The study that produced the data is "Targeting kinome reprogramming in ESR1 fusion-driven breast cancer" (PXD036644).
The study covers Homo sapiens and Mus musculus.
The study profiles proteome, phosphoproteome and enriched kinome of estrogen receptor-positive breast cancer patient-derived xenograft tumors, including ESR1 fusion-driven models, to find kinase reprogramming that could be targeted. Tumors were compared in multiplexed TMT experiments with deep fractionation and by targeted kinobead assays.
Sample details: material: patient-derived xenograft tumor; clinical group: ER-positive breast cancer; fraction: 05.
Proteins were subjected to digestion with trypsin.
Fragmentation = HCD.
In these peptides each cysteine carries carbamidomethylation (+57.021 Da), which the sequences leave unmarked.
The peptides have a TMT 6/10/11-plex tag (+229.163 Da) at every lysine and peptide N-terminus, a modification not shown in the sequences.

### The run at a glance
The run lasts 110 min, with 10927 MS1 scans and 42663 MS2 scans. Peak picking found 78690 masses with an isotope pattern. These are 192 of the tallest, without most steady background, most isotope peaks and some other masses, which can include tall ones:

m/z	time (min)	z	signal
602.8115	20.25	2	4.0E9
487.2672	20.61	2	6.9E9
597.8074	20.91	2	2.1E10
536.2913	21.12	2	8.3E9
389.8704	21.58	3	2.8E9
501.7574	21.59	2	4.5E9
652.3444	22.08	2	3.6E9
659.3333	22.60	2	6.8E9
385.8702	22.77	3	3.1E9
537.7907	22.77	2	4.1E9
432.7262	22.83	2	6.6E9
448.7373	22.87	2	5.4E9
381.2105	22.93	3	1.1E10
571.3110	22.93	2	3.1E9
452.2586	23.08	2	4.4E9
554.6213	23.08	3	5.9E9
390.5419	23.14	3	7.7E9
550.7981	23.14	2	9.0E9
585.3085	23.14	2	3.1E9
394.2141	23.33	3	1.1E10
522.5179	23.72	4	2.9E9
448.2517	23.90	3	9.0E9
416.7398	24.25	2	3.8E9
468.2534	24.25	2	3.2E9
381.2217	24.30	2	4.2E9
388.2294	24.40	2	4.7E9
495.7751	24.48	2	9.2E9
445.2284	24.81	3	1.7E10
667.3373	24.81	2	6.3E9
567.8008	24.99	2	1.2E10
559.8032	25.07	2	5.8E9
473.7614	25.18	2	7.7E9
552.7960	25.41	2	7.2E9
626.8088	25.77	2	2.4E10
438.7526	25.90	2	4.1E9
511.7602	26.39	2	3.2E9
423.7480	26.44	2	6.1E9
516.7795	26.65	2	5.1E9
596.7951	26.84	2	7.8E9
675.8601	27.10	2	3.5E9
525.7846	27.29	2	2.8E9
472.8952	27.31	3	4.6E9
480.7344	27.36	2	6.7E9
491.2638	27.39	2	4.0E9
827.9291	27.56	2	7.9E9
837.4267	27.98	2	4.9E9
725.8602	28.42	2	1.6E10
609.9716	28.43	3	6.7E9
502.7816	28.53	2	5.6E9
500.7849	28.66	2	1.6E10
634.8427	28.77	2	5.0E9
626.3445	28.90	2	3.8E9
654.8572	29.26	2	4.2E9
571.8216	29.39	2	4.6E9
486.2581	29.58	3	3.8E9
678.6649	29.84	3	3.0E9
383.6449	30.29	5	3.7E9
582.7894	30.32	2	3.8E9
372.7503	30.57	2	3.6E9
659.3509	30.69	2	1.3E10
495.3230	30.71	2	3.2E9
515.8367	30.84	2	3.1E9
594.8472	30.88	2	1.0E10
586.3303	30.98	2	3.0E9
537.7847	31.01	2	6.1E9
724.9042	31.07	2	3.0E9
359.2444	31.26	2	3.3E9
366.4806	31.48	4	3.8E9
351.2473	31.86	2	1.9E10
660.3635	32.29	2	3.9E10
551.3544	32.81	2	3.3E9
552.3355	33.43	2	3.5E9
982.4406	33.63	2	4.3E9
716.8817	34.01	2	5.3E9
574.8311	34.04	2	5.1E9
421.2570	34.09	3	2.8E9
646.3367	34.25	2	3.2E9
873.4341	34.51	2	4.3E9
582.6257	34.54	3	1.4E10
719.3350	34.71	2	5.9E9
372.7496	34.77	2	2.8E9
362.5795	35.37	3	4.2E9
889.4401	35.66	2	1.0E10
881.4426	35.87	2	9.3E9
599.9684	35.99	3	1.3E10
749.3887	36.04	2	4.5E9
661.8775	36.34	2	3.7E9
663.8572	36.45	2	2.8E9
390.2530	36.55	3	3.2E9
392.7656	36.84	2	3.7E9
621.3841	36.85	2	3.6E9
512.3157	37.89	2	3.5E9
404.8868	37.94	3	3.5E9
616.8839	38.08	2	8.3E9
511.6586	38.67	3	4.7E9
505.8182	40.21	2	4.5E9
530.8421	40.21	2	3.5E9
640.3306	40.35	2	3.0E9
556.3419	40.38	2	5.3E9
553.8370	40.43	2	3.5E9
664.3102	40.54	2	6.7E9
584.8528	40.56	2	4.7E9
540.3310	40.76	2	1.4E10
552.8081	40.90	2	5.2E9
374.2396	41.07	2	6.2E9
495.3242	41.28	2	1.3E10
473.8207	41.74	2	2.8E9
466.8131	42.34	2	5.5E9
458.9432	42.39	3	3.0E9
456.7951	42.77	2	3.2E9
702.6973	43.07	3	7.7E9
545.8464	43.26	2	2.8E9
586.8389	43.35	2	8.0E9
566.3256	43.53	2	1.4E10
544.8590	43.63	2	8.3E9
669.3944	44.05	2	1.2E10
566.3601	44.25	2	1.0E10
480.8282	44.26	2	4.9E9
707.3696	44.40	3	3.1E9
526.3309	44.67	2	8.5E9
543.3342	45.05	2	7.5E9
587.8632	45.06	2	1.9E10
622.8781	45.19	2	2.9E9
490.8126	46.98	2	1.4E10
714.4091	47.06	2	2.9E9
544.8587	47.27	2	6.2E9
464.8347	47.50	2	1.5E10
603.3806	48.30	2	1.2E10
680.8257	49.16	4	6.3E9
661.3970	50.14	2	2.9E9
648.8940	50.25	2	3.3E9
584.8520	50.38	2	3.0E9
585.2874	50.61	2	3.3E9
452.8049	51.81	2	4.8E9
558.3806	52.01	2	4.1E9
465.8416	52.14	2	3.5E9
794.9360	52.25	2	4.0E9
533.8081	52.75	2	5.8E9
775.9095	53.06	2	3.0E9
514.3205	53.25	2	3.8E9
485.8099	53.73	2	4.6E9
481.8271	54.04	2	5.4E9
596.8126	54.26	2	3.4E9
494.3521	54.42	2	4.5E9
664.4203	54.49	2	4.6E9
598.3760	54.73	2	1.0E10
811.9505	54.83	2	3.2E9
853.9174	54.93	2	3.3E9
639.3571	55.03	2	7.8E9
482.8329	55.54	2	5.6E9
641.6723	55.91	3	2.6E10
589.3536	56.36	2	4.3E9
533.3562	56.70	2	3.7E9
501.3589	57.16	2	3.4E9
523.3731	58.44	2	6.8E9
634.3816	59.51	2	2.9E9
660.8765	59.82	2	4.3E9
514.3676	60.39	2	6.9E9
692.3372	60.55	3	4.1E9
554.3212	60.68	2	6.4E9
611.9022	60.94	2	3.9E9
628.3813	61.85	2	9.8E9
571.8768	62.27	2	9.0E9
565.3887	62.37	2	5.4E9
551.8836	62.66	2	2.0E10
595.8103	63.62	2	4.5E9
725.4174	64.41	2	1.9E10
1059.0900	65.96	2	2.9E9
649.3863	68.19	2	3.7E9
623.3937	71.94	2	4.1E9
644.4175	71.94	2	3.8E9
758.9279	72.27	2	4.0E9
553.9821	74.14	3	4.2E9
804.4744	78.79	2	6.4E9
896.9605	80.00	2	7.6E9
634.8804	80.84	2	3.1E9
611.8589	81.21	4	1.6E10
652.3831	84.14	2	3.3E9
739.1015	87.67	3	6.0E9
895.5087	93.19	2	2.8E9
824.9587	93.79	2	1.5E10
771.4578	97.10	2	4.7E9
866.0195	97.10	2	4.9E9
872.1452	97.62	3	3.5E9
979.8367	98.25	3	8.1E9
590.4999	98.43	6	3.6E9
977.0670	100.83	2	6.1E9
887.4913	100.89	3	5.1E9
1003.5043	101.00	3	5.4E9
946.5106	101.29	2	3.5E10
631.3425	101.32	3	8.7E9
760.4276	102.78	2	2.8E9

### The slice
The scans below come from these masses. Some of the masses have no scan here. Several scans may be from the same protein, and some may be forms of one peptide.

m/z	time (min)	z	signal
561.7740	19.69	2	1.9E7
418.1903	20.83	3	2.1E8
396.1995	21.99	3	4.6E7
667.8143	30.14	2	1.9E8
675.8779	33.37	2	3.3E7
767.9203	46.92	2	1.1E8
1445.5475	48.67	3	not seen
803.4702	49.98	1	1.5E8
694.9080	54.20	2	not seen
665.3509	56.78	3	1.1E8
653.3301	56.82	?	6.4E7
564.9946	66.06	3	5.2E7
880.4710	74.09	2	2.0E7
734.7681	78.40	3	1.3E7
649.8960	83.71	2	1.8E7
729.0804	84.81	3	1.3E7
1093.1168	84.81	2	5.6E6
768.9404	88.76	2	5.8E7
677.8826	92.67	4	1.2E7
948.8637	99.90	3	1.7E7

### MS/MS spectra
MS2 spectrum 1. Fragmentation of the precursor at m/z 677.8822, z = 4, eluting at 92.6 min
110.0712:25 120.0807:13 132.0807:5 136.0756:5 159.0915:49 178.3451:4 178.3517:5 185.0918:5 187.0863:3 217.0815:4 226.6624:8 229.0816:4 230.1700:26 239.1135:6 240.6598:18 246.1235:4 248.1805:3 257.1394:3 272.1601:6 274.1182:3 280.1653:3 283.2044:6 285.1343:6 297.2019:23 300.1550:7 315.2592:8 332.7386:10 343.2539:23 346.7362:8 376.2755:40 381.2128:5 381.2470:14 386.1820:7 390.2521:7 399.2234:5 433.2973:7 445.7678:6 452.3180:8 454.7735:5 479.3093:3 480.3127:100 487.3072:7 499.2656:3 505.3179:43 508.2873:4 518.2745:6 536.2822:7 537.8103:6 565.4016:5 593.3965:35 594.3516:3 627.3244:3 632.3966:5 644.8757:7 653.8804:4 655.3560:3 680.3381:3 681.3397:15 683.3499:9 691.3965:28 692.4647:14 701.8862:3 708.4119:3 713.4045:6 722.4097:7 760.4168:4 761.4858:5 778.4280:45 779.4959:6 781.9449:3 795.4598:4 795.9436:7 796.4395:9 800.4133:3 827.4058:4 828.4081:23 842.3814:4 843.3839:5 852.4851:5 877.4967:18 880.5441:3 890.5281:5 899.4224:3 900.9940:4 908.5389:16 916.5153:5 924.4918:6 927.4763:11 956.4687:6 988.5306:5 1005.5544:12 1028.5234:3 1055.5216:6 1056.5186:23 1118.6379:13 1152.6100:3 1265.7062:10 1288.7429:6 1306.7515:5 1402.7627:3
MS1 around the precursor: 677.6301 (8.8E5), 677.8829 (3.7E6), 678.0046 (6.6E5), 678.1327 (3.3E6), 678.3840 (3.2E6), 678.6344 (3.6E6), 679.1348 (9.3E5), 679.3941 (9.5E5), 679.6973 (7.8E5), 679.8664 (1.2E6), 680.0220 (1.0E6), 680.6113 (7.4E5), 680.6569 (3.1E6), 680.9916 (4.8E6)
Rank 1: IHLVSEPSITHFLQVSWEK (almost certain)
Protein: DNA repair protein XRCC4 (XRCC4, Q13426)
Marked peaks: imm. H = 110.07; imm. F = 120.08; imm. W = 159.09; internal-PS = 185.09; internal-SE = 217.08; whole tag = 230.17; internal-TH = 239.11; b2^2 = 240.66; internal-SW-CO = 246.12; internal-HF-CO = 257.14; internal-SW = 274.12; internal-HF = 285.13; b3^2 = 297.20; a1 = 315.26; b1 = 343.25; b4^2 = 346.74; y1 = 376.28; b5-H2O^2 = 381.25; internal-THF = 386.18; b5^2 = 390.25; internal-PSIT = 399.22; b6-H2O^2 = 445.77; a2 = 452.32; b6^2 = 454.77; b2 = 480.31; y2-H2O = 487.31; internal-ITHF = 499.27; y2 = 505.32; internal-PSITH = 536.28; b8-H2O^2 = 537.81; a3 = 565.40; b3 = 593.40; b9-H2O^2 = 594.35; b10-H2O^2 = 644.88; b10^2 = 653.88; internal-PSITHF = 683.35; y3 = 691.40; b4 = 692.46; y9^2 = 701.89; b11-H2O^2 = 713.40; b11^2 = 722.41; y4-H2O = 760.42; b5-H2O = 761.49; y4 = 778.43; b5 = 779.50; b12^2 = 795.94; b12^2 M+1 = 796.44; b13^2 = 852.49; y5 = 877.50; a6 = 880.54; b6-H2O = 890.53; y13^2 = 900.99; b6 = 908.54; b14^2 = 916.52; y6-NH3 = 988.53; y6 = 1005.55; y7 = 1118.64; y8 = 1265.71; b10-H2O = 1288.74; b10 = 1306.75; y9 = 1402.76

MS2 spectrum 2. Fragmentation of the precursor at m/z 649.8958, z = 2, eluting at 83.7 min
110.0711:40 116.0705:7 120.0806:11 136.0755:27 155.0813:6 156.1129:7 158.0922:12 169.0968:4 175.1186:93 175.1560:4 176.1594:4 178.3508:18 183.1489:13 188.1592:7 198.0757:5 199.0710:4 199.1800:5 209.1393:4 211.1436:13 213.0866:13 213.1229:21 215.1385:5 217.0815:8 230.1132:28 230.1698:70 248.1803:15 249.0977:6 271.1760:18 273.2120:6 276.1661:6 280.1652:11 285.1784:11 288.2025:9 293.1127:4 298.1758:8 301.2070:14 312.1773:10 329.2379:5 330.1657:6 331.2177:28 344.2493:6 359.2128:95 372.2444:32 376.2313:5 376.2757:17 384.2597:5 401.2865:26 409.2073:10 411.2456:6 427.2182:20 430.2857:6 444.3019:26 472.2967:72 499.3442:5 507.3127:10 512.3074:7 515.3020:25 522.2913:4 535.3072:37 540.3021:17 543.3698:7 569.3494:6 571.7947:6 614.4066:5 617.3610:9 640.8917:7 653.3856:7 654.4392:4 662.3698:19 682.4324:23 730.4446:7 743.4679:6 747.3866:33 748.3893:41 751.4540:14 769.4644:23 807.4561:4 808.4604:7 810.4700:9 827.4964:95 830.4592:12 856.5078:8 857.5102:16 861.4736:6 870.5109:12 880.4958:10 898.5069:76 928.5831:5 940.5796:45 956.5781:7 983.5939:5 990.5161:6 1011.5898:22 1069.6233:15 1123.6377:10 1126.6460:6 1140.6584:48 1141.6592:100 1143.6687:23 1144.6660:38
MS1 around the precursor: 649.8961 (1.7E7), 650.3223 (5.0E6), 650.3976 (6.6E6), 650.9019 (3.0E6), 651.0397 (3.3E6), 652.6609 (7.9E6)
Rank 1: EIPLSEILR (almost certain)
Protein: Serine/threonine-protein kinase D3 (PRKD3, O94806)
Marked peaks: y1-NH3 = 158.09; y1 = 175.12; internal-IP-CO = 183.15; internal-SE-H2O = 199.07; internal-IP = 211.14; internal-SE = 217.08; whole tag = 230.17; y2-NH3 = 271.18; internal-PLS-H2O = 280.17; y2 = 288.20; internal-PLS = 298.18; internal-LSE = 330.17; a1 = 331.22; b1 = 359.21; y3-NH3 = 384.26; y3 = 401.29; internal-PLSE = 427.22; a2 = 444.30; b2 = 472.30; internal-PLSEI = 540.30; b3 = 569.35; y5 = 617.36; precursor-H2O^2 = 640.89; internal-PLSEIL = 653.39; a4 = 654.44; b4 = 682.43; y6 = 730.44; b5-H2O = 751.45; b5 = 769.46; y7-NH3 = 810.47; y7 = 827.50; a6 = 870.51; b6-H2O = 880.50; b6 = 898.51; y8 = 940.58; a7 = 983.59; b7 = 1011.59

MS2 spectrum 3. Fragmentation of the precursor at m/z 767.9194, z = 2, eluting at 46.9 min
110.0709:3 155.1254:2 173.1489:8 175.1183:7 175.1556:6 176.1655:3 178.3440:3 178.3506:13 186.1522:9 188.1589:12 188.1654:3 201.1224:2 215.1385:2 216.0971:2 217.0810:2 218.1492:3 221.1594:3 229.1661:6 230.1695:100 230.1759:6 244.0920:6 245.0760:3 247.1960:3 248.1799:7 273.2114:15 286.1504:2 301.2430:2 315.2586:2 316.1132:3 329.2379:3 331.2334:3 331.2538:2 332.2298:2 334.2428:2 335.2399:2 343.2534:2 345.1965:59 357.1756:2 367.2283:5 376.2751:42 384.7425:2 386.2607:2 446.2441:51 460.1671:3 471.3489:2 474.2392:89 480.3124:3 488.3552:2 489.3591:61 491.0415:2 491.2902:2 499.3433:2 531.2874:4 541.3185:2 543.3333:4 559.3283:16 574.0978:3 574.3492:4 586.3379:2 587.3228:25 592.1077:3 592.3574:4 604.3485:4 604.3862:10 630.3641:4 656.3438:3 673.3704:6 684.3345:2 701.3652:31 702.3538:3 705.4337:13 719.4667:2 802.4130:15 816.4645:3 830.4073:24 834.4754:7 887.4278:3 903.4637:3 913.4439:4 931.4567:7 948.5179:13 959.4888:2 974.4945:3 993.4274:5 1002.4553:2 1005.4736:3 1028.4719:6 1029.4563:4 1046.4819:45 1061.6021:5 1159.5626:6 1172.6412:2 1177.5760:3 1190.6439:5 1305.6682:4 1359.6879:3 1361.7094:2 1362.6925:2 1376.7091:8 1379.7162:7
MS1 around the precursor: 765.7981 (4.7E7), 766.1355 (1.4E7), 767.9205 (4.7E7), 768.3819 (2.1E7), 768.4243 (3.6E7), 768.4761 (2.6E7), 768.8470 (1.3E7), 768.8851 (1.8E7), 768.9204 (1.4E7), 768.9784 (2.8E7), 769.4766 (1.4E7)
Rank 1: DEINETDLK (almost certain)
Protein: Amino acid transporter heavy chain SLC3A2 (Slc3a2, P10852, Mus musculus)
Marked peaks: internal-NE-CO = 216.10; internal-TD = 217.08; whole tag = 230.17; internal-NE = 244.09; b1 = 345.20; internal-EIN = 357.18; y1 = 376.28; a2 = 446.24; internal-NETD = 460.17; y2-H2O = 471.35; b2 = 474.24; y2 = 489.36; a3 = 559.33; b3 = 587.32; y3 = 604.39; a4 = 673.37; b4-NH3 = 684.33; b4 = 701.37; y4 = 705.43; a5 = 802.41; y5-H2O = 816.46; b5 = 830.41; y5 = 834.48; a6 = 903.46; b6-H2O = 913.44; b6 = 931.46; y6 = 948.52; b7-H2O = 1028.47; b7-NH3 = 1029.46; b7 = 1046.48; y7 = 1061.60; b8 = 1159.56; y8-H2O = 1172.64; y8 = 1190.64
Probably mixed in: VVDSMEDEVQR (2+), giving y1 = 175.12; y4 = 531.29; b3 = 543.33; b4 = 630.36; y8 = 993.43; b7 = 1005.47

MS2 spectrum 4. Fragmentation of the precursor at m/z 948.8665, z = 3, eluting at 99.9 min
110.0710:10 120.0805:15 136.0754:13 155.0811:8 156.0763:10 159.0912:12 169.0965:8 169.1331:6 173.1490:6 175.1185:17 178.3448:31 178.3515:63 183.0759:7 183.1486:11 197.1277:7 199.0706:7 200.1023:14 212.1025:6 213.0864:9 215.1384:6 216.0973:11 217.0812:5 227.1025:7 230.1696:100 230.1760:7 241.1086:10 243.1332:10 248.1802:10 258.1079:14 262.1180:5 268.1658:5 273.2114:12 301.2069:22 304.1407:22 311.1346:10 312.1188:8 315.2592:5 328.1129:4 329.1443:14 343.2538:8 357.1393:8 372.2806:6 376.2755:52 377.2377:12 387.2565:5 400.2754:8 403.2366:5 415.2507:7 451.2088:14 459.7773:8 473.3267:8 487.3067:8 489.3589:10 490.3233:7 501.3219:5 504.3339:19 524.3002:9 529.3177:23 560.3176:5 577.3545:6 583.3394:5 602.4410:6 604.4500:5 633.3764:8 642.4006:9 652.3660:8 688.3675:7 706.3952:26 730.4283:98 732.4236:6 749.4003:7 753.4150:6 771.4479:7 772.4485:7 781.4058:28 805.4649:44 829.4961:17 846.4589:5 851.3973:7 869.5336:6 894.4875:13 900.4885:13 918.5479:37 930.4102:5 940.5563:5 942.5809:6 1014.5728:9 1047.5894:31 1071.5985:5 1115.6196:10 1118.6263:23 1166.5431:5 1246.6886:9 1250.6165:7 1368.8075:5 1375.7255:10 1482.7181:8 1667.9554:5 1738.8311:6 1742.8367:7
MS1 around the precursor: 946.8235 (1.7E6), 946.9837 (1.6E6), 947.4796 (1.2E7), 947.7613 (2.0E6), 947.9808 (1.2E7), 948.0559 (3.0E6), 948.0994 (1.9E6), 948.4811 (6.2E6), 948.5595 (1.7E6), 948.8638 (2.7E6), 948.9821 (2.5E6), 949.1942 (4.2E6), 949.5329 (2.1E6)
Rank 1: FLSEVLEAQEAQSQLLVPEQK (highly likely)
Protein: Inositol polyphosphate 5-phosphatase OCRL (Ocrl, Q6NVF0, Mus musculus)
Marked peaks: imm. F = 120.08; whole tag = 230.17; internal-EAQ-H2O = 311.13; internal-EAQ = 329.14; y1 = 376.28; b1 = 377.24; y5^2 = 415.25; y2-NH3 = 487.31; b2 = 490.32; y2 = 504.33; b3 = 577.35; y3 = 633.38; b4 = 706.40; y4 = 730.43; b5 = 805.46; y5 = 829.50; b6 = 918.55; y6 = 942.58; b7 = 1047.59; b8 = 1118.63; b9 = 1246.69; b10 = 1375.73

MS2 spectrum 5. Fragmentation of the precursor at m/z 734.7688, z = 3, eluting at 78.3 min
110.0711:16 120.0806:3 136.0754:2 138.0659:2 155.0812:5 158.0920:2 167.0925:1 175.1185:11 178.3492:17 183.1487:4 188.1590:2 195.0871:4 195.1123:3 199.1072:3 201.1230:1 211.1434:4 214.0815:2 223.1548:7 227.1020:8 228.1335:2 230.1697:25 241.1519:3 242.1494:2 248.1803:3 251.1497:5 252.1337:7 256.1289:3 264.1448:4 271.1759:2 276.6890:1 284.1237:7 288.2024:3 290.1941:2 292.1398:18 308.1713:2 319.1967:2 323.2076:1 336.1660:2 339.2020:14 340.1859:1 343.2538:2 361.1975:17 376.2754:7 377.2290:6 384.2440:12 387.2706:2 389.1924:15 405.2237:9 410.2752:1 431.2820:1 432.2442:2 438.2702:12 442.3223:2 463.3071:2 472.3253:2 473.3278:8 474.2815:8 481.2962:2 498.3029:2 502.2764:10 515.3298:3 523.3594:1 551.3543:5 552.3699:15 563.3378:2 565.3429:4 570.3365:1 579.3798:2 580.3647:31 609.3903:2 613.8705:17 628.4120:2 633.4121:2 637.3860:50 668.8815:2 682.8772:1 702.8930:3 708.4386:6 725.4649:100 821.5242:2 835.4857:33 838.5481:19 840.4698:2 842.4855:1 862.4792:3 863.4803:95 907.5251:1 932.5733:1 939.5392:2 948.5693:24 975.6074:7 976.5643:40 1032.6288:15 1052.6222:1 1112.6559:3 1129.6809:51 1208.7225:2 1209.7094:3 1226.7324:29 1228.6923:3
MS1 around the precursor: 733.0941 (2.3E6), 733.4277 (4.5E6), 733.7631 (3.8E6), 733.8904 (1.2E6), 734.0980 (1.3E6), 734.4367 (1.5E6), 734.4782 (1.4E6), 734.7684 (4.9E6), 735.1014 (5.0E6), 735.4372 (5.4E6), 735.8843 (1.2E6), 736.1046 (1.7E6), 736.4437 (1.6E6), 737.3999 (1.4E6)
Rank 1: PGPVGPELPPGHIPIQVIR (almost certain)
Protein: BAG family molecular chaperone regulator 3 (BAG3, O95817)
Marked peaks: imm. H = 110.07; internal-GP = 155.08; y1-NH3 = 158.09; internal-GH-CO = 167.09; y1 = 175.12; internal-LP-CO = 183.15; internal-GH = 195.09; internal-PP = 195.11; internal-PE-CO = 199.11; internal-LP = 211.14; internal-HI-CO = 223.15; internal-PE = 227.10; internal-QV = 228.13; whole tag = 230.17; internal-IQ = 242.15; internal-HI = 251.15; internal-PPG = 252.13; y2-NH3 = 271.18; internal-GPE = 284.12; y2 = 288.20; internal-PGH = 292.14; internal-GHI = 308.17; internal-PIQ = 339.20; internal-PEL = 340.19; b2 = 384.24; y3 = 387.27; internal-PPGH = 389.19; internal-PGHI = 405.22; internal-PIQV = 438.27; b3 = 481.30; y4-NH3 = 498.30; internal-PPGHI = 502.28; y4 = 515.33; internal-PIQVI = 551.35; a4 = 552.37; y10^2 = 565.34; b4 = 580.36; a5 = 609.39; y11^2 = 613.87; y5 = 628.41; b5 = 637.39; b12^2 = 682.88; y6-NH3 = 708.44; y6 = 725.46; y7-NH3 = 821.52; b15-H2O^2 = 835.49; y7 = 838.55; b7 = 863.48; a8 = 948.57; y8 = 975.61; b8 = 976.56; y9 = 1032.63; y10-NH3 = 1112.66; y10 = 1129.68; y11-NH3 = 1209.71; y11 = 1226.73

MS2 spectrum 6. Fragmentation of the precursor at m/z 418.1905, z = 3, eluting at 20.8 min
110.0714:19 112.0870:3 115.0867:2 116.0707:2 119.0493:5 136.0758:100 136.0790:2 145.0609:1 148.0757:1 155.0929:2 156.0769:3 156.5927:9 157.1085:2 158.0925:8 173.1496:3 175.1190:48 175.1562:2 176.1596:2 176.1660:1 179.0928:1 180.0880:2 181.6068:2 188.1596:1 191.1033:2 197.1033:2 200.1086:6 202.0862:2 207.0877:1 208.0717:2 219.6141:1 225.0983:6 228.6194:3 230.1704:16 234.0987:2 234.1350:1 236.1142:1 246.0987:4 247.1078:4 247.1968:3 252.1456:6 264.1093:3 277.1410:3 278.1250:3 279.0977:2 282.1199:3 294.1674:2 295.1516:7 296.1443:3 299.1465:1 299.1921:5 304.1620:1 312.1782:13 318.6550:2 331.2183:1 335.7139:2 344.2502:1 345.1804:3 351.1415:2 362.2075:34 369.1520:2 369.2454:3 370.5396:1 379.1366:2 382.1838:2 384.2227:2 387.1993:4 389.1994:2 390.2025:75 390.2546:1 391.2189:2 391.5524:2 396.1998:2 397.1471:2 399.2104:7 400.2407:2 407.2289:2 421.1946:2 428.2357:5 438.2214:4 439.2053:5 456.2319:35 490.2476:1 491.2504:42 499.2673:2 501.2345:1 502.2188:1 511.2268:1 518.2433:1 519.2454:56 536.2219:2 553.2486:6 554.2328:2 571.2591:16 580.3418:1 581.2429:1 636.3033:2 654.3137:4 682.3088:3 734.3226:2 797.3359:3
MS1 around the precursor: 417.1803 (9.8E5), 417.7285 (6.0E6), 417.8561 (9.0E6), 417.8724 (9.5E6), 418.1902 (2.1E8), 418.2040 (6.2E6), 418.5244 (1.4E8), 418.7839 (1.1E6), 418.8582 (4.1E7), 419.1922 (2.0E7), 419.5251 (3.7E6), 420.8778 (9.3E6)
Rank 1: CEYDGSHR (almost certain)
Protein: Prolow-density lipoprotein receptor-related protein 1 (Lrp1, Q91ZX7, Mus musculus)
Marked peaks: imm. H = 110.07; imm. R-NH3 = 112.09; imm. Y = 136.08; internal-GS = 145.06; y2^2 = 156.59; y1-H2O = 157.11; y1-NH3 = 158.09; y1 = 175.12; y3-H2O^2 = 191.10; internal-SH-CO = 197.10; y3^2 = 200.11; internal-SH-H2O = 207.09; y4-H2O^2 = 219.61; internal-SH = 225.10; y4^2 = 228.62; whole tag = 230.17; internal-GSH-H2O = 264.11; internal-YD = 279.10; internal-GSH = 282.12; y2-H2O = 294.17; y2-NH3 = 295.15; y2 = 312.18; a1 = 362.21; y3-NH3 = 382.18; b1 = 390.20; internal-DGSH = 397.15; y3 = 399.21; y4-H2O = 438.22; y4-NH3 = 439.21; y4 = 456.23; a2 = 491.25; b2-H2O = 501.23; b2 = 519.25; y5-H2O = 553.25; y5-NH3 = 554.23; y5 = 571.26; a3 = 654.31; b3 = 682.31; y6 = 734.32; b4 = 797.34

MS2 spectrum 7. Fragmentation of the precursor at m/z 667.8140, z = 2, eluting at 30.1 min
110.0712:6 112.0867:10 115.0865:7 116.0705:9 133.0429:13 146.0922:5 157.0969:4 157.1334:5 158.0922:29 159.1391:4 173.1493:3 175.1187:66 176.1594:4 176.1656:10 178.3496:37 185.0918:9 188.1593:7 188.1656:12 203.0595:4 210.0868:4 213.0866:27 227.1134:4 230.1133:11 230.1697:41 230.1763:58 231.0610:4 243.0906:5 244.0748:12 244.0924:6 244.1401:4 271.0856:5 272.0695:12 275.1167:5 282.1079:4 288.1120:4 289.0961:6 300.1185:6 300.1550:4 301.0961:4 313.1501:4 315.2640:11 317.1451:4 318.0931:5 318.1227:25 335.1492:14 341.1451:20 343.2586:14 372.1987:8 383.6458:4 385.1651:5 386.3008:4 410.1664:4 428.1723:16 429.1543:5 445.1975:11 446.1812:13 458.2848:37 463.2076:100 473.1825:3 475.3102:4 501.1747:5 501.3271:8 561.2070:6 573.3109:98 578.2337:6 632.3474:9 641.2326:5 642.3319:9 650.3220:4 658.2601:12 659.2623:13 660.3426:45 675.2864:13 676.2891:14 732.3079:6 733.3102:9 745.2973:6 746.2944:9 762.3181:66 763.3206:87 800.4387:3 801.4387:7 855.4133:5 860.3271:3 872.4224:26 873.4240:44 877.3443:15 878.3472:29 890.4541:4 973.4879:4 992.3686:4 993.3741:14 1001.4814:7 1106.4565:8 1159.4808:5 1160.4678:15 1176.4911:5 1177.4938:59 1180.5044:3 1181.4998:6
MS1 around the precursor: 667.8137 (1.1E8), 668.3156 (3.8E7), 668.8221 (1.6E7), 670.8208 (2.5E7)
Rank 1: LDDSPDQCR (almost certain)
Protein: Ankyrin-3 (ANK3, Q12955)
Marked peaks: imm. R-NH3 = 112.09; imm. C(cam) = 133.04; internal-SP-CO = 157.10; y1-NH3 = 158.09; y1 = 175.12; internal-SP = 185.09; internal-PD = 213.09; whole tag = 230.17; internal-DD = 231.06; internal-DQ = 244.09; internal-DSP-H2O = 282.11; internal-QC = 289.10; internal-DSP = 300.12; internal-DDS = 318.09; y2-NH3 = 318.12; y2 = 335.15; internal-PDQ = 341.15; b1 = 343.26; y3-H2O = 445.20; y3-NH3 = 446.18; b2 = 458.28; y3 = 463.21; internal-PDQC = 501.17; y4-NH3 = 561.21; b3 = 573.31; y4 = 578.23; a4 = 632.35; b4-H2O = 642.33; y5-NH3 = 658.26; b4 = 660.34; y5 = 675.29; y6-NH3 = 745.30; y6 = 762.32; y7-NH3 = 860.33; b6 = 872.42; y7 = 877.34; y8 = 992.37

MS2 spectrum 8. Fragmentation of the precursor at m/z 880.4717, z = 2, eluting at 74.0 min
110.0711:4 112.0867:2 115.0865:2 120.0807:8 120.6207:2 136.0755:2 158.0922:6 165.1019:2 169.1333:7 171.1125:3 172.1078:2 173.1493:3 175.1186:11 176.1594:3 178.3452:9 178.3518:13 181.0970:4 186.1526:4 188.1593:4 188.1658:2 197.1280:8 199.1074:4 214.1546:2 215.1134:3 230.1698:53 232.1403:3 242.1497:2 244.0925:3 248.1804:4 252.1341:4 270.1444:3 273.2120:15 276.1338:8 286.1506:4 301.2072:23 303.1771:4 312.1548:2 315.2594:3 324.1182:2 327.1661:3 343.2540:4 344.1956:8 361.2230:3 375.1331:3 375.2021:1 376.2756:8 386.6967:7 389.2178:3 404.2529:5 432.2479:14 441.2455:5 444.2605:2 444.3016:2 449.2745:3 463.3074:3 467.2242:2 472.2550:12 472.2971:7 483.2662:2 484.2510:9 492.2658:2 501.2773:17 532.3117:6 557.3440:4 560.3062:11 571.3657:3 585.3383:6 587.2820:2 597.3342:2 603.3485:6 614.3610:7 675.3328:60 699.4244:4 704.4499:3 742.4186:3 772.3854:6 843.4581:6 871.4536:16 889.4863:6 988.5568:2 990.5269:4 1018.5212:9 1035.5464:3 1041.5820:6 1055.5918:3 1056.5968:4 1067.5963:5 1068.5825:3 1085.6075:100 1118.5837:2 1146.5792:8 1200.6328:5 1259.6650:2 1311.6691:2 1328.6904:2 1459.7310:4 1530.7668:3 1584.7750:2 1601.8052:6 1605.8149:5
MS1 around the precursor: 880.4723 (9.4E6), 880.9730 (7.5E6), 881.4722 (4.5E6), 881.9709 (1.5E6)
Rank 1: AMQDPVFQLPTAGR (almost certain)
Protein: Golgin subfamily A member 1 (GOLGA1, Q92805)
Marked peaks: imm. R-NH3 = 112.09; imm. F = 120.08; y1-NH3 = 158.09; internal-PV-CO = 169.13; internal-PT-CO = 171.11; y1 = 175.12; internal-PT-H2O = 181.10; internal-PV = 197.13; internal-PT = 199.11; internal-QL-CO = 214.15; y2-NH3 = 215.11; whole tag = 230.17; y2 = 232.14; internal-QL = 242.15; internal-QD = 244.09; internal-PTA-H2O = 252.13; internal-PTA = 270.14; a1 = 273.21; internal-FQ = 276.13; y3-NH3 = 286.15; b1 = 301.21; y3 = 303.18; internal-DPV = 312.15; internal-PTAG = 327.17; internal-PVF = 344.20; internal-MQD = 375.13; internal-VFQ = 375.20; internal-FQL = 389.22; a2 = 404.25; b2 = 432.25; internal-PVFQ = 472.26; y5-H2O = 483.27; y5-NH3 = 484.25; y5 = 501.28; a3 = 532.31; b3 = 560.31; internal-PVFQL = 585.34; y6-NH3 = 597.33; y6 = 614.36; b4 = 675.33; y7 = 742.42; b5 = 772.39; a6 = 843.46; b6 = 871.45; y8 = 889.49; y9 = 988.56; a7 = 990.53; b7 = 1018.52; y10-H2O = 1067.60; y10-NH3 = 1068.58; y10 = 1085.61; a8 = 1118.58; b8 = 1146.58; y11 = 1200.63; b9 = 1259.67; y12-NH3 = 1311.67; y12 = 1328.69; y13 = 1459.73

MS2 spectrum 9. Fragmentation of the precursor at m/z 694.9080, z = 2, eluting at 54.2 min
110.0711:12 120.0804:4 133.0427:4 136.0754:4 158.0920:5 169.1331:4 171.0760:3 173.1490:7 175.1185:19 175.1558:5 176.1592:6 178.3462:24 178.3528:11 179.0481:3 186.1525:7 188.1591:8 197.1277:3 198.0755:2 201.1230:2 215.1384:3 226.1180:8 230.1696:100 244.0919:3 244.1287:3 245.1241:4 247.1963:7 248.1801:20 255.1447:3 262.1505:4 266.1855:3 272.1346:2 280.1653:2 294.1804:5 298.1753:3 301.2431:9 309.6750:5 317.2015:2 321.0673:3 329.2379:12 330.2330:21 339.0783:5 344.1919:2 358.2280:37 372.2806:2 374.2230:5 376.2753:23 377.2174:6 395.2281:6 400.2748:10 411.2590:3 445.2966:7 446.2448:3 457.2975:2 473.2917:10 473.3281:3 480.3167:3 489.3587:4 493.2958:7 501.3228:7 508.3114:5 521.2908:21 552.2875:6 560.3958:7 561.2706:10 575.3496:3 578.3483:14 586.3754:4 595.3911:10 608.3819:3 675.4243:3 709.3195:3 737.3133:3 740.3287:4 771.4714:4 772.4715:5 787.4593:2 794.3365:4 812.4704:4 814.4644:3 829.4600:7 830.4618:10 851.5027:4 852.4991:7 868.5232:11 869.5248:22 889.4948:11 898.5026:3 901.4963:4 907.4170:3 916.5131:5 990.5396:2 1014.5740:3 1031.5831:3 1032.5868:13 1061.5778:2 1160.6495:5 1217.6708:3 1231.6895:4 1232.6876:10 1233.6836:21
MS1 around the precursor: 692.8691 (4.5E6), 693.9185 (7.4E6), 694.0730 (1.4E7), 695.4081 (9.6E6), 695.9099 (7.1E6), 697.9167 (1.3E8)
Rank 1: QYPPVTLVSR (highly likely)
Protein: Ultra-long-chain fatty acid omega-hydroxylase (CYP4F22, Q6NT55)
Marked peaks: imm. Y = 136.08; y1-NH3 = 158.09; y1 = 175.12; whole tag = 230.17; y2-NH3 = 245.12; y2 = 262.15; internal-PVT-H2O = 280.17; internal-PPV = 294.18; internal-PVT = 298.18; a1 = 330.23; y3-NH3 = 344.19; b1 = 358.23; internal-PPVT = 395.23; internal-PVTL = 411.26; a2 = 493.30; internal-PPVTL = 508.31; b2 = 521.29; y5 = 575.35; y7 = 771.47; b5 = 814.46; y8-NH3 = 851.50; y8 = 868.52; y9 = 1031.58

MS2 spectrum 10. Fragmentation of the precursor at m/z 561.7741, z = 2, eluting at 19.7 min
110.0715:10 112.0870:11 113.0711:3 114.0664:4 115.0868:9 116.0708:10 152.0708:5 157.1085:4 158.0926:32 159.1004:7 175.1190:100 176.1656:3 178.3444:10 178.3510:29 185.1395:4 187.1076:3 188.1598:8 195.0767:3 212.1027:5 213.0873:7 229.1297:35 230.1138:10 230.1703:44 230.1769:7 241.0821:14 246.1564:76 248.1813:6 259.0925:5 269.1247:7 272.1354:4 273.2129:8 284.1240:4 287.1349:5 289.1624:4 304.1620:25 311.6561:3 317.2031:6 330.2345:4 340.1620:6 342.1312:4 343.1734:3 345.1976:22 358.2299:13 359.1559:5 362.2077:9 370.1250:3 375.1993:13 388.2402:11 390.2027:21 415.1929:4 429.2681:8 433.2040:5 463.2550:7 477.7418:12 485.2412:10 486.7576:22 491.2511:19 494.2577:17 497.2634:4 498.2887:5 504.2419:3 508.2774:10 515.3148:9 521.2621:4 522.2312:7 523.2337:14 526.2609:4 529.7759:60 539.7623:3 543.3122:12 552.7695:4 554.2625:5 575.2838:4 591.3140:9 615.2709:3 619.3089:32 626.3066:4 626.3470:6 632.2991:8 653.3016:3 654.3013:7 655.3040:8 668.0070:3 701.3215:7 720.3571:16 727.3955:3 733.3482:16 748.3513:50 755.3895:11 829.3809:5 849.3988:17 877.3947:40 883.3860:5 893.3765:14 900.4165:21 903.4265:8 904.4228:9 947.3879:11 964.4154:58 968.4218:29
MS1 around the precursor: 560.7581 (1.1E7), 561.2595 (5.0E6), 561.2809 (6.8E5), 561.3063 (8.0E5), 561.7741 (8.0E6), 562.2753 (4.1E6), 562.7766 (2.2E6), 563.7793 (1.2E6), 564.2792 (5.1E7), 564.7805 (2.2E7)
Rank 1: CTQEEAR (almost certain)
Protein: Inorganic pyrophosphatase 2, mitochondrial (PPA2, Q9H2U2)
Marked peaks: imm. R-NH3 = 112.09; y1-H2O = 157.11; y1-NH3 = 158.09; y1 = 175.12; y2-NH3 = 229.13; whole tag = 230.17; y2 = 246.16; internal-TQE = 359.16; a1 = 362.21; y3 = 375.20; b1 = 390.20; a2 = 463.26; b2 = 491.25; y4 = 504.24; precursor-H2O^2 = 552.77; a3 = 591.31; y5-NH3 = 615.27; b3 = 619.31; y5 = 632.30; a4 = 720.36; y6 = 733.35; b4 = 748.35; a5 = 849.40; b5 = 877.39

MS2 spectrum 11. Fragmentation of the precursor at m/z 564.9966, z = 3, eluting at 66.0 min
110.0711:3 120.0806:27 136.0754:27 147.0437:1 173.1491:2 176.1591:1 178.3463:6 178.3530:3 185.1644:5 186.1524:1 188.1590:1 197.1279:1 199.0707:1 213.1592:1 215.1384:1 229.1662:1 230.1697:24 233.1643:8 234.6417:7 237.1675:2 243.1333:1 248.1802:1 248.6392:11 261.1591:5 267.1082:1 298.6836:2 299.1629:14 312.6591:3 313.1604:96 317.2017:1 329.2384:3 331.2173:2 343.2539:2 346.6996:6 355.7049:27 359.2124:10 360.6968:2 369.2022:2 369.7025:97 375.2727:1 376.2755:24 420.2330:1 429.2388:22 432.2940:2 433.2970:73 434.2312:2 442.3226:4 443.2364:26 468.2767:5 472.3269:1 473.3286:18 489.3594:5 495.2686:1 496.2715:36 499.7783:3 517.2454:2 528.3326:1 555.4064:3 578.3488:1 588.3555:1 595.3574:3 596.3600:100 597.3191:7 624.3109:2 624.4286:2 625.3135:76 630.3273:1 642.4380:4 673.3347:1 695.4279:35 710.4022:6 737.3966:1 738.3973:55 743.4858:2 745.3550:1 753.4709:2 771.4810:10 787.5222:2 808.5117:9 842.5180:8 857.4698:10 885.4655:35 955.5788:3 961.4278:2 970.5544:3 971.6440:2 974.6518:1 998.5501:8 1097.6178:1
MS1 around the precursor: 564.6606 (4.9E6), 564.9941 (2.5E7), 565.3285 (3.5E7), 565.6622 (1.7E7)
Rank 1: EHELFLVYGK (almost certain)
Protein: Prolow-density lipoprotein receptor-related protein 1 (Lrp1, Q91ZX7, Mus musculus)
Marked peaks: imm. H = 110.07; imm. F = 120.08; imm. Y = 136.08; internal-LV-CO = 185.16; internal-LV = 213.16; internal-EL-CO = 215.14; whole tag = 230.17; internal-LF-CO = 233.16; internal-EL = 243.13; b2^2 = 248.64; internal-LF = 261.16; internal-HE = 267.11; y3^2 = 298.68; b3^2 = 313.16; a1 = 331.22; b1 = 359.21; b4-H2O^2 = 360.70; b4^2 = 369.70; y1 = 376.28; y2 = 433.30; b5-H2O^2 = 434.23; b5^2 = 443.24; a2 = 468.28; b2 = 496.27; b6^2 = 499.78; y3-H2O = 578.35; y3 = 596.36; a3 = 597.32; b3 = 625.31; y4 = 695.43; a4 = 710.40; b4 = 738.40; y5 = 808.51; a5 = 857.47; b5 = 885.47; y6 = 955.58; a6 = 970.55; b6 = 998.55; b7 = 1097.62

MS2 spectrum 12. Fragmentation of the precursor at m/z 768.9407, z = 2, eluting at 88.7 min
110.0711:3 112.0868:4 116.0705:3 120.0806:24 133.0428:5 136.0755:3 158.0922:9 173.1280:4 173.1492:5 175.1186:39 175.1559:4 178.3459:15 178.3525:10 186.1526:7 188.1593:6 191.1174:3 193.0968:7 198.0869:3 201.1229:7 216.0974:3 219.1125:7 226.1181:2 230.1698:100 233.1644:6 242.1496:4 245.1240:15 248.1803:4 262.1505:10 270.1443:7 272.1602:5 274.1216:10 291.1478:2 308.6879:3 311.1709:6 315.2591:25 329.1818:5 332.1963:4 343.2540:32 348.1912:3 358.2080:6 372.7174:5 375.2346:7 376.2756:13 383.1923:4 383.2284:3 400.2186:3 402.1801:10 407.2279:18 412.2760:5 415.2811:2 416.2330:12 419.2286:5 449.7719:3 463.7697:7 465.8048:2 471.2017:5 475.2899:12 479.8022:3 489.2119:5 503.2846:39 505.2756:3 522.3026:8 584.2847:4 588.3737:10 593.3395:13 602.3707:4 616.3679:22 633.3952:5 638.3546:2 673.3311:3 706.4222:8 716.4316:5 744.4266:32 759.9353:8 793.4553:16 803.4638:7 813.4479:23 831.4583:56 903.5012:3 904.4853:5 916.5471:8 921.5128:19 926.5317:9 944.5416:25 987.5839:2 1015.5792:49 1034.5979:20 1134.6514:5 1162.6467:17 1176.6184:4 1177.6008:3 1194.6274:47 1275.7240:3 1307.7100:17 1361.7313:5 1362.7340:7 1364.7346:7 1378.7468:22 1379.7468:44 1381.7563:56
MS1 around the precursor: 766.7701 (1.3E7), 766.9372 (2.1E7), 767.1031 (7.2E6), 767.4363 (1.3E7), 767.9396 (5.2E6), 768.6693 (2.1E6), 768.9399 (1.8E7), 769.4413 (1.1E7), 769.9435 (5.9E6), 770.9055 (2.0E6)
Rank 1: LCLQSIAFISR (almost certain)
Protein: Transmembrane protein 33 (TMEM33, P57088)
Marked peaks: imm. R-NH3 = 112.09; imm. F = 120.08; imm. C(cam) = 133.04; y1-NH3 = 158.09; internal-SI-CO = 173.13; y1 = 175.12; internal-AF-CO = 191.12; internal-QS-H2O = 198.09; internal-SI = 201.12; internal-QS = 216.10; internal-AF = 219.11; whole tag = 230.17; internal-LQ = 242.15; y2-NH3 = 245.12; y2 = 262.15; internal-SIA = 272.16; internal-CL = 274.12; internal-LQS-H2O = 311.17; a1 = 315.26; internal-LQS = 329.18; internal-IAF = 332.20; b1 = 343.25; internal-FIS = 348.19; y3-NH3 = 358.21; y3 = 375.23; internal-QSIA = 400.22; internal-CLQ = 402.18; internal-SIAF = 419.23; a2 = 475.29; internal-CLQS = 489.21; b2 = 503.28; y4-NH3 = 505.28; y4 = 522.30; a3 = 588.37; y5 = 593.34; b3 = 616.37; y6 = 706.42; a4 = 716.43; b4 = 744.43; precursor-H2O^2 = 759.94; y7 = 793.46; a5 = 803.46; b5-H2O = 813.45; b5 = 831.46; y8-H2O = 903.50; y8-NH3 = 904.49; a6 = 916.55; y8 = 921.51; b6-H2O = 926.53; b6 = 944.54; a7 = 987.58; b7 = 1015.58; y9 = 1034.60; a8 = 1134.65; b8 = 1162.65; y10-H2O = 1176.62; y10-NH3 = 1177.60; y10 = 1194.63; b9 = 1275.72

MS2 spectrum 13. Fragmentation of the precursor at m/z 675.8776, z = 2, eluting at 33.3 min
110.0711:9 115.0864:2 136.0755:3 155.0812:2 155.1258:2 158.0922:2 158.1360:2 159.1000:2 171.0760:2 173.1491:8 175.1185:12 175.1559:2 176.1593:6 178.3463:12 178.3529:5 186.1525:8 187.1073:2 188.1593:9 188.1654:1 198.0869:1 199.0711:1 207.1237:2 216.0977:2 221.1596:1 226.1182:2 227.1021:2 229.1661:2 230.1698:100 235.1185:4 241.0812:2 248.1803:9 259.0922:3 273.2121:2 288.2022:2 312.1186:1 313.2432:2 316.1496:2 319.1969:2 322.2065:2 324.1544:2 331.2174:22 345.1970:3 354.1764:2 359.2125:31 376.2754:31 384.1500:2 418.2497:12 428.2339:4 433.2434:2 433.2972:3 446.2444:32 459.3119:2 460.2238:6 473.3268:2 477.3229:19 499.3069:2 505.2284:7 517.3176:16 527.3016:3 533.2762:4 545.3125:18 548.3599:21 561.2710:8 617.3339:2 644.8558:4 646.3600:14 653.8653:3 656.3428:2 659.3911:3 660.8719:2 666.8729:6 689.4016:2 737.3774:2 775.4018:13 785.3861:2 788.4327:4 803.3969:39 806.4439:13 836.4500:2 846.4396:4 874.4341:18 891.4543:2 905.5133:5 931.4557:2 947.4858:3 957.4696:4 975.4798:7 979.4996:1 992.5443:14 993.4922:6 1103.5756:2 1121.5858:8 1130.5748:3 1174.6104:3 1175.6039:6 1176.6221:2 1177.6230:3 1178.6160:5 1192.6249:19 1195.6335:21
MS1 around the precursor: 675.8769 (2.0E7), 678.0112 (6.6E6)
Rank 1: ESVEEATK (almost certain)
Protein: Cingulin-like protein 1 (CGNL1, Q0VF96)
Marked peaks: internal-SV = 187.11; whole tag = 230.17; internal-EE-H2O = 241.08; internal-EE = 259.09; internal-SVE = 316.15; a1 = 331.22; b1 = 359.21; y1 = 376.28; a2 = 418.25; b2-H2O = 428.23; b2 = 446.24; y2-H2O = 459.31; y2 = 477.32; a3 = 517.32; b3-H2O = 527.30; b3 = 545.31; y3 = 548.36; b4-H2O = 656.34; y4-H2O = 659.39; precursor-H2O^2 = 666.87; a5 = 775.40; b5-H2O = 785.39; y5-H2O = 788.43; b5 = 803.40; y5 = 806.44; a6 = 846.44; b6 = 874.43; y6 = 905.51; a7 = 947.49; b7-H2O = 957.47; b7 = 975.48; y7 = 992.54

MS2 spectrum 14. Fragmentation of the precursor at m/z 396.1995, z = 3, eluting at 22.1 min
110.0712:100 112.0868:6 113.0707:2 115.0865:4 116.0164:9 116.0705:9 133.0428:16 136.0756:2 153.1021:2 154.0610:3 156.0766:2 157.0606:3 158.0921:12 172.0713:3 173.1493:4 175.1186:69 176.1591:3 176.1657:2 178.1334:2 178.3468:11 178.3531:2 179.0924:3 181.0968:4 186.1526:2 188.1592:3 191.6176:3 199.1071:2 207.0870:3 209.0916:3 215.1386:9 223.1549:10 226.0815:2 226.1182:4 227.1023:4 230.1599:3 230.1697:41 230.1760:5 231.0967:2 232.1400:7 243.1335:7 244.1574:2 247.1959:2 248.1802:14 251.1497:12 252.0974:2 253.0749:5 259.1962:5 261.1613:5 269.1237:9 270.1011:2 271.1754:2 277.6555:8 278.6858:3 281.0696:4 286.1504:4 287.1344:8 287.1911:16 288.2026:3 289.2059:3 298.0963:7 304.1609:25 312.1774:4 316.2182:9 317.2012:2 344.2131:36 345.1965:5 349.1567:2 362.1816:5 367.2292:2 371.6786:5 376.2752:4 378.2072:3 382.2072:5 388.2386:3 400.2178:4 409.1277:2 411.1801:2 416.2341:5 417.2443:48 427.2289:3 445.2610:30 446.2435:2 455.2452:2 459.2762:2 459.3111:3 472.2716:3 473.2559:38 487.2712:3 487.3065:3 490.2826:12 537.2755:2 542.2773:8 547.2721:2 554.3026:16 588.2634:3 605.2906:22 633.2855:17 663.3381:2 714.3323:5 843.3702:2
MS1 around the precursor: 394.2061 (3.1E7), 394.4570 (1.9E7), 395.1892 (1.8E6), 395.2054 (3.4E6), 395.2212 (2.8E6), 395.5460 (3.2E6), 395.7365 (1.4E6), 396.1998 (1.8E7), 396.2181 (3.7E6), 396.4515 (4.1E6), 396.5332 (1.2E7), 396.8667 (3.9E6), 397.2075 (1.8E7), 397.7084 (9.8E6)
Rank 1: NECHLER (almost certain)
Protein: Vitamin K-dependent protein Z (Proz, Q9CQW3, Mus musculus)
Marked peaks: imm. H = 110.07; imm. R-NH3 = 112.09; imm. C(cam) = 133.04; y1-NH3 = 158.09; y1 = 175.12; internal-LE-CO = 215.14; internal-HL-CO = 223.15; whole tag = 230.17; internal-LE = 243.13; internal-HL = 251.15; internal-CH-CO = 270.10; y4^2 = 277.66; y2-H2O = 286.15; y2-NH3 = 287.13; internal-CH = 298.10; y2 = 304.16; a1 = 316.22; b1 = 344.21; y5-NH3^2 = 349.16; y3-NH3 = 400.22; internal-CHL = 411.18; y3 = 417.24; a2 = 445.26; b2-H2O = 455.25; b2 = 473.26; y4-NH3 = 537.28; y4 = 554.30; a3 = 605.29; b3 = 633.29; y5 = 714.33; y6 = 843.37

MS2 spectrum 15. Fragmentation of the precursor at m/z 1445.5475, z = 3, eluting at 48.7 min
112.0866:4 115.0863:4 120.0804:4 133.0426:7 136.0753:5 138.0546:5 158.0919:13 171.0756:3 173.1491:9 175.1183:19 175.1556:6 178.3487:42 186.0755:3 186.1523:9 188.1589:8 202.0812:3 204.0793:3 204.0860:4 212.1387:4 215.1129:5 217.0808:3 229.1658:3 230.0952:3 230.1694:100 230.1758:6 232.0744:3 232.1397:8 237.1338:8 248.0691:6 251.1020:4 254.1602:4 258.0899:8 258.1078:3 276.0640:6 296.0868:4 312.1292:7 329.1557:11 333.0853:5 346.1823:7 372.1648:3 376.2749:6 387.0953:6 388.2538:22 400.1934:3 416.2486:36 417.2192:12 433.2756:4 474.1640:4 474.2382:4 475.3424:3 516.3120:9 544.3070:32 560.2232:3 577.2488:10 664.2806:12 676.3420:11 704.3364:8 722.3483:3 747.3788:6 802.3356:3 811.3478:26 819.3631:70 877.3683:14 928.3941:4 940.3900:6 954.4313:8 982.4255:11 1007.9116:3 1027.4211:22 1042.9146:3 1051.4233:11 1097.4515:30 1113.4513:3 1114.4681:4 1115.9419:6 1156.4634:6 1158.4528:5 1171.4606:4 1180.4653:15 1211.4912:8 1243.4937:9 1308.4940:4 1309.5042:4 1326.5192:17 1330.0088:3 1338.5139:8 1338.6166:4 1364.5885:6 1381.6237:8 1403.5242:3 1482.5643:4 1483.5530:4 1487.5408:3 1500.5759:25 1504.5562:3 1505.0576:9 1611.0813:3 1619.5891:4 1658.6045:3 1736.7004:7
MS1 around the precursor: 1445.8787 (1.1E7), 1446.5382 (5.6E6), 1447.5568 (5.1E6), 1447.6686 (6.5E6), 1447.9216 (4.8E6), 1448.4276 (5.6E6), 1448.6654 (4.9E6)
Rank 1: WQCDYDNDCGDNSDEESCTPRPCSESEFSCANGR isolated at M+1 (almost certain)
Protein: Prolow-density lipoprotein receptor-related protein 1 (Lrp1, Q91ZX7, Mus musculus)
Marked peaks: imm. R-NH3 = 112.09; imm. F = 120.08; imm. C(cam) = 133.04; imm. Y = 136.08; y1-NH3 = 158.09; y1 = 175.12; internal-NS = 202.08; internal-CA-CO = 204.08; y2-NH3 = 215.11; internal-ES = 217.08; internal-PC-CO = 230.10; whole tag = 230.17; internal-CA = 232.07; y2 = 232.14; internal-SC = 248.07; internal-PR = 254.16; internal-PC = 258.09; internal-CD = 276.06; y3-NH3 = 329.16; internal-DCG = 333.09; y3 = 346.18; a1 = 388.25; y4-NH3 = 400.19; b1 = 416.25; y4 = 417.22; internal-PCSE = 474.16; a2 = 516.31; b2 = 544.31; y5-NH3 = 560.22; y5 = 577.25; y6 = 664.28; a3 = 676.34; b3 = 704.34; b4-NH3 = 802.34; y7 = 811.35; b4 = 819.36; y15^2 = 877.37; y8 = 940.39; a5 = 954.43; b5 = 982.43; y17^2 = 1007.91; y9 = 1027.42; y18-NH3^2 = 1042.91; y18^2 = 1051.42; b6 = 1097.45; y19^2 = 1115.94; y10 = 1156.46; y20-H2O^2 = 1171.46; y20^2 = 1180.47; b7 = 1211.49; y11 = 1243.49; b8-NH3 = 1309.50; b8 = 1326.52; y23-NH3^2 = 1330.01; y23^2 = 1338.51; y12 = 1403.52; y13-H2O = 1482.56; y13-NH3 = 1483.55; y13 = 1500.58; y26^2 = 1504.56; y26^2 M+1 = 1505.06; b11 = 1658.60; y15-NH3 = 1736.70

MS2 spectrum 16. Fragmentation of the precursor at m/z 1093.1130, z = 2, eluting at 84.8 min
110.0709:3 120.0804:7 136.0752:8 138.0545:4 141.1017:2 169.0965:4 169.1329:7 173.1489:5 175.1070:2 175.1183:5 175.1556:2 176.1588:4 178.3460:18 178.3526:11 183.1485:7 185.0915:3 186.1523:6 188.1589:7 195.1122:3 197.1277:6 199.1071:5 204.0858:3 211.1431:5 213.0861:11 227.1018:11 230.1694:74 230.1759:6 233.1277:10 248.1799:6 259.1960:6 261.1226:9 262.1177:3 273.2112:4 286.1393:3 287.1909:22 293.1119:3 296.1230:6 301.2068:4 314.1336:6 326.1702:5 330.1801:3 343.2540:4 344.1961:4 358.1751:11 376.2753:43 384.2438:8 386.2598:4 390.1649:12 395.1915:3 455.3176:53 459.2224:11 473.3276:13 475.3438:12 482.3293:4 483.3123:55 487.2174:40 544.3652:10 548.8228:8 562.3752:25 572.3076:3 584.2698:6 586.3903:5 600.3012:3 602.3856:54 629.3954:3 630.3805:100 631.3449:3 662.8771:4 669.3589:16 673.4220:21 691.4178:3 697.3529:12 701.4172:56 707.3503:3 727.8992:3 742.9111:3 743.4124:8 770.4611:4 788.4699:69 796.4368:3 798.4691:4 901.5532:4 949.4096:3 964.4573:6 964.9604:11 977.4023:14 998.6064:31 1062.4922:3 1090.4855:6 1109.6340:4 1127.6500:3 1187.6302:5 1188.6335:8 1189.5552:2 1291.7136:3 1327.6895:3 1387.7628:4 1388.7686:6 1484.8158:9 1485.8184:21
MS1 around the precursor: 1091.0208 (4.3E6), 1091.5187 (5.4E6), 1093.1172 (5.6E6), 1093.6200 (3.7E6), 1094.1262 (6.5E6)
Rank 1: GPVFAPPYEPLPESVK (almost certain)
Protein: DNA topoisomerase 1 (Top1, Q04750, Mus musculus)
Marked peaks: imm. F = 120.08; imm. Y = 136.08; internal-AP-CO = 141.10; internal-AP = 169.10; internal-PV-CO = 169.13; internal-PL-CO = 183.15; internal-PP = 195.11; internal-PV = 197.13; internal-EP-CO = 199.11; internal-PL = 211.14; internal-EP = 227.10; whole tag = 230.17; internal-PY-CO = 233.13; a1 = 259.20; internal-PY = 261.12; b1 = 287.19; internal-YE = 293.11; internal-PES-H2O = 296.12; internal-PES = 314.13; internal-PVF = 344.20; internal-PPY = 358.18; y1 = 376.28; b2 = 384.24; internal-PYE = 390.16; a3 = 455.32; y2 = 475.34; b3 = 483.31; internal-PPYE = 487.22; y3-H2O = 544.37; y3 = 562.38; internal-PPYEP = 584.27; internal-PYEPL = 600.30; a4 = 602.39; b4 = 630.38; a5 = 673.42; y4 = 691.42; internal-PPYEPL = 697.35; b5 = 701.42; y11^2 = 742.91; y5-H2O = 770.46; y5 = 788.47; b6 = 798.47; y6 = 901.55; y7 = 998.61; y8-H2O = 1109.63; y8 = 1127.65; b9 = 1187.63; y10 = 1387.76; y10 M+1 = 1388.77; y11 = 1484.82

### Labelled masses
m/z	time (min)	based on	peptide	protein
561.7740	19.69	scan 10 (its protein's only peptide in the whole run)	CTQEEAR	PPA2 (rests on one peptide)
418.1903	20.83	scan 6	CEYDGSHR	Lrp1
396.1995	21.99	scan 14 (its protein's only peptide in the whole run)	NECHLER	Proz (rests on one peptide)
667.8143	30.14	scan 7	LDDSPDQCR	ANK3
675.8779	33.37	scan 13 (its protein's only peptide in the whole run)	ESVEEATK	CGNL1 (rests on one peptide)
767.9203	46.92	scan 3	DEINETDLK	Slc3a2
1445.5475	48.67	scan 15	WQCDYDNDCGDNSDEESCTPRPCSESEFSCANGR isolated at M+1	Lrp1
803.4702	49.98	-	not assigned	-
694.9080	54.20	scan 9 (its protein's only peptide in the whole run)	QYPPVTLVSR	CYP4F22 (rests on one peptide)
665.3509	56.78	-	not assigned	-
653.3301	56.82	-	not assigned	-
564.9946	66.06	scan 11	EHELFLVYGK	Lrp1
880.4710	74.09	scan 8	AMQDPVFQLPTAGR	GOLGA1
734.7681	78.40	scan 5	PGPVGPELPPGHIPIQVIR	BAG3
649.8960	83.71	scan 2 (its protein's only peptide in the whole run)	EIPLSEILR	PRKD3 (rests on one peptide)
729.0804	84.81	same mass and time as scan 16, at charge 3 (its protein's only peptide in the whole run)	GPVFAPPYEPLPESVK	Top1 (rests on one peptide)
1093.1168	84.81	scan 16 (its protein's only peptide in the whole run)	GPVFAPPYEPLPESVK	Top1 (rests on one peptide)
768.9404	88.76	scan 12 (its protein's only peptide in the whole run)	LCLQSIAFISR	TMEM33 (rests on one peptide)
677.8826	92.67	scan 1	IHLVSEPSITHFLQVSWEK	XRCC4
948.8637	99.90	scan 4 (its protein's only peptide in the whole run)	FLSEVLEAQEAQSQLLVPEQK	Ocrl (rests on one peptide)

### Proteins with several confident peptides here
- Scans 6, 11 and 15: 3 peptides of Prolow-density lipoprotein receptor-related protein 1 (Lrp1, Q91ZX7, Mus musculus). These scans cover residues 524-533, 2405-2412 and 3554-3587 of its 4545 residues.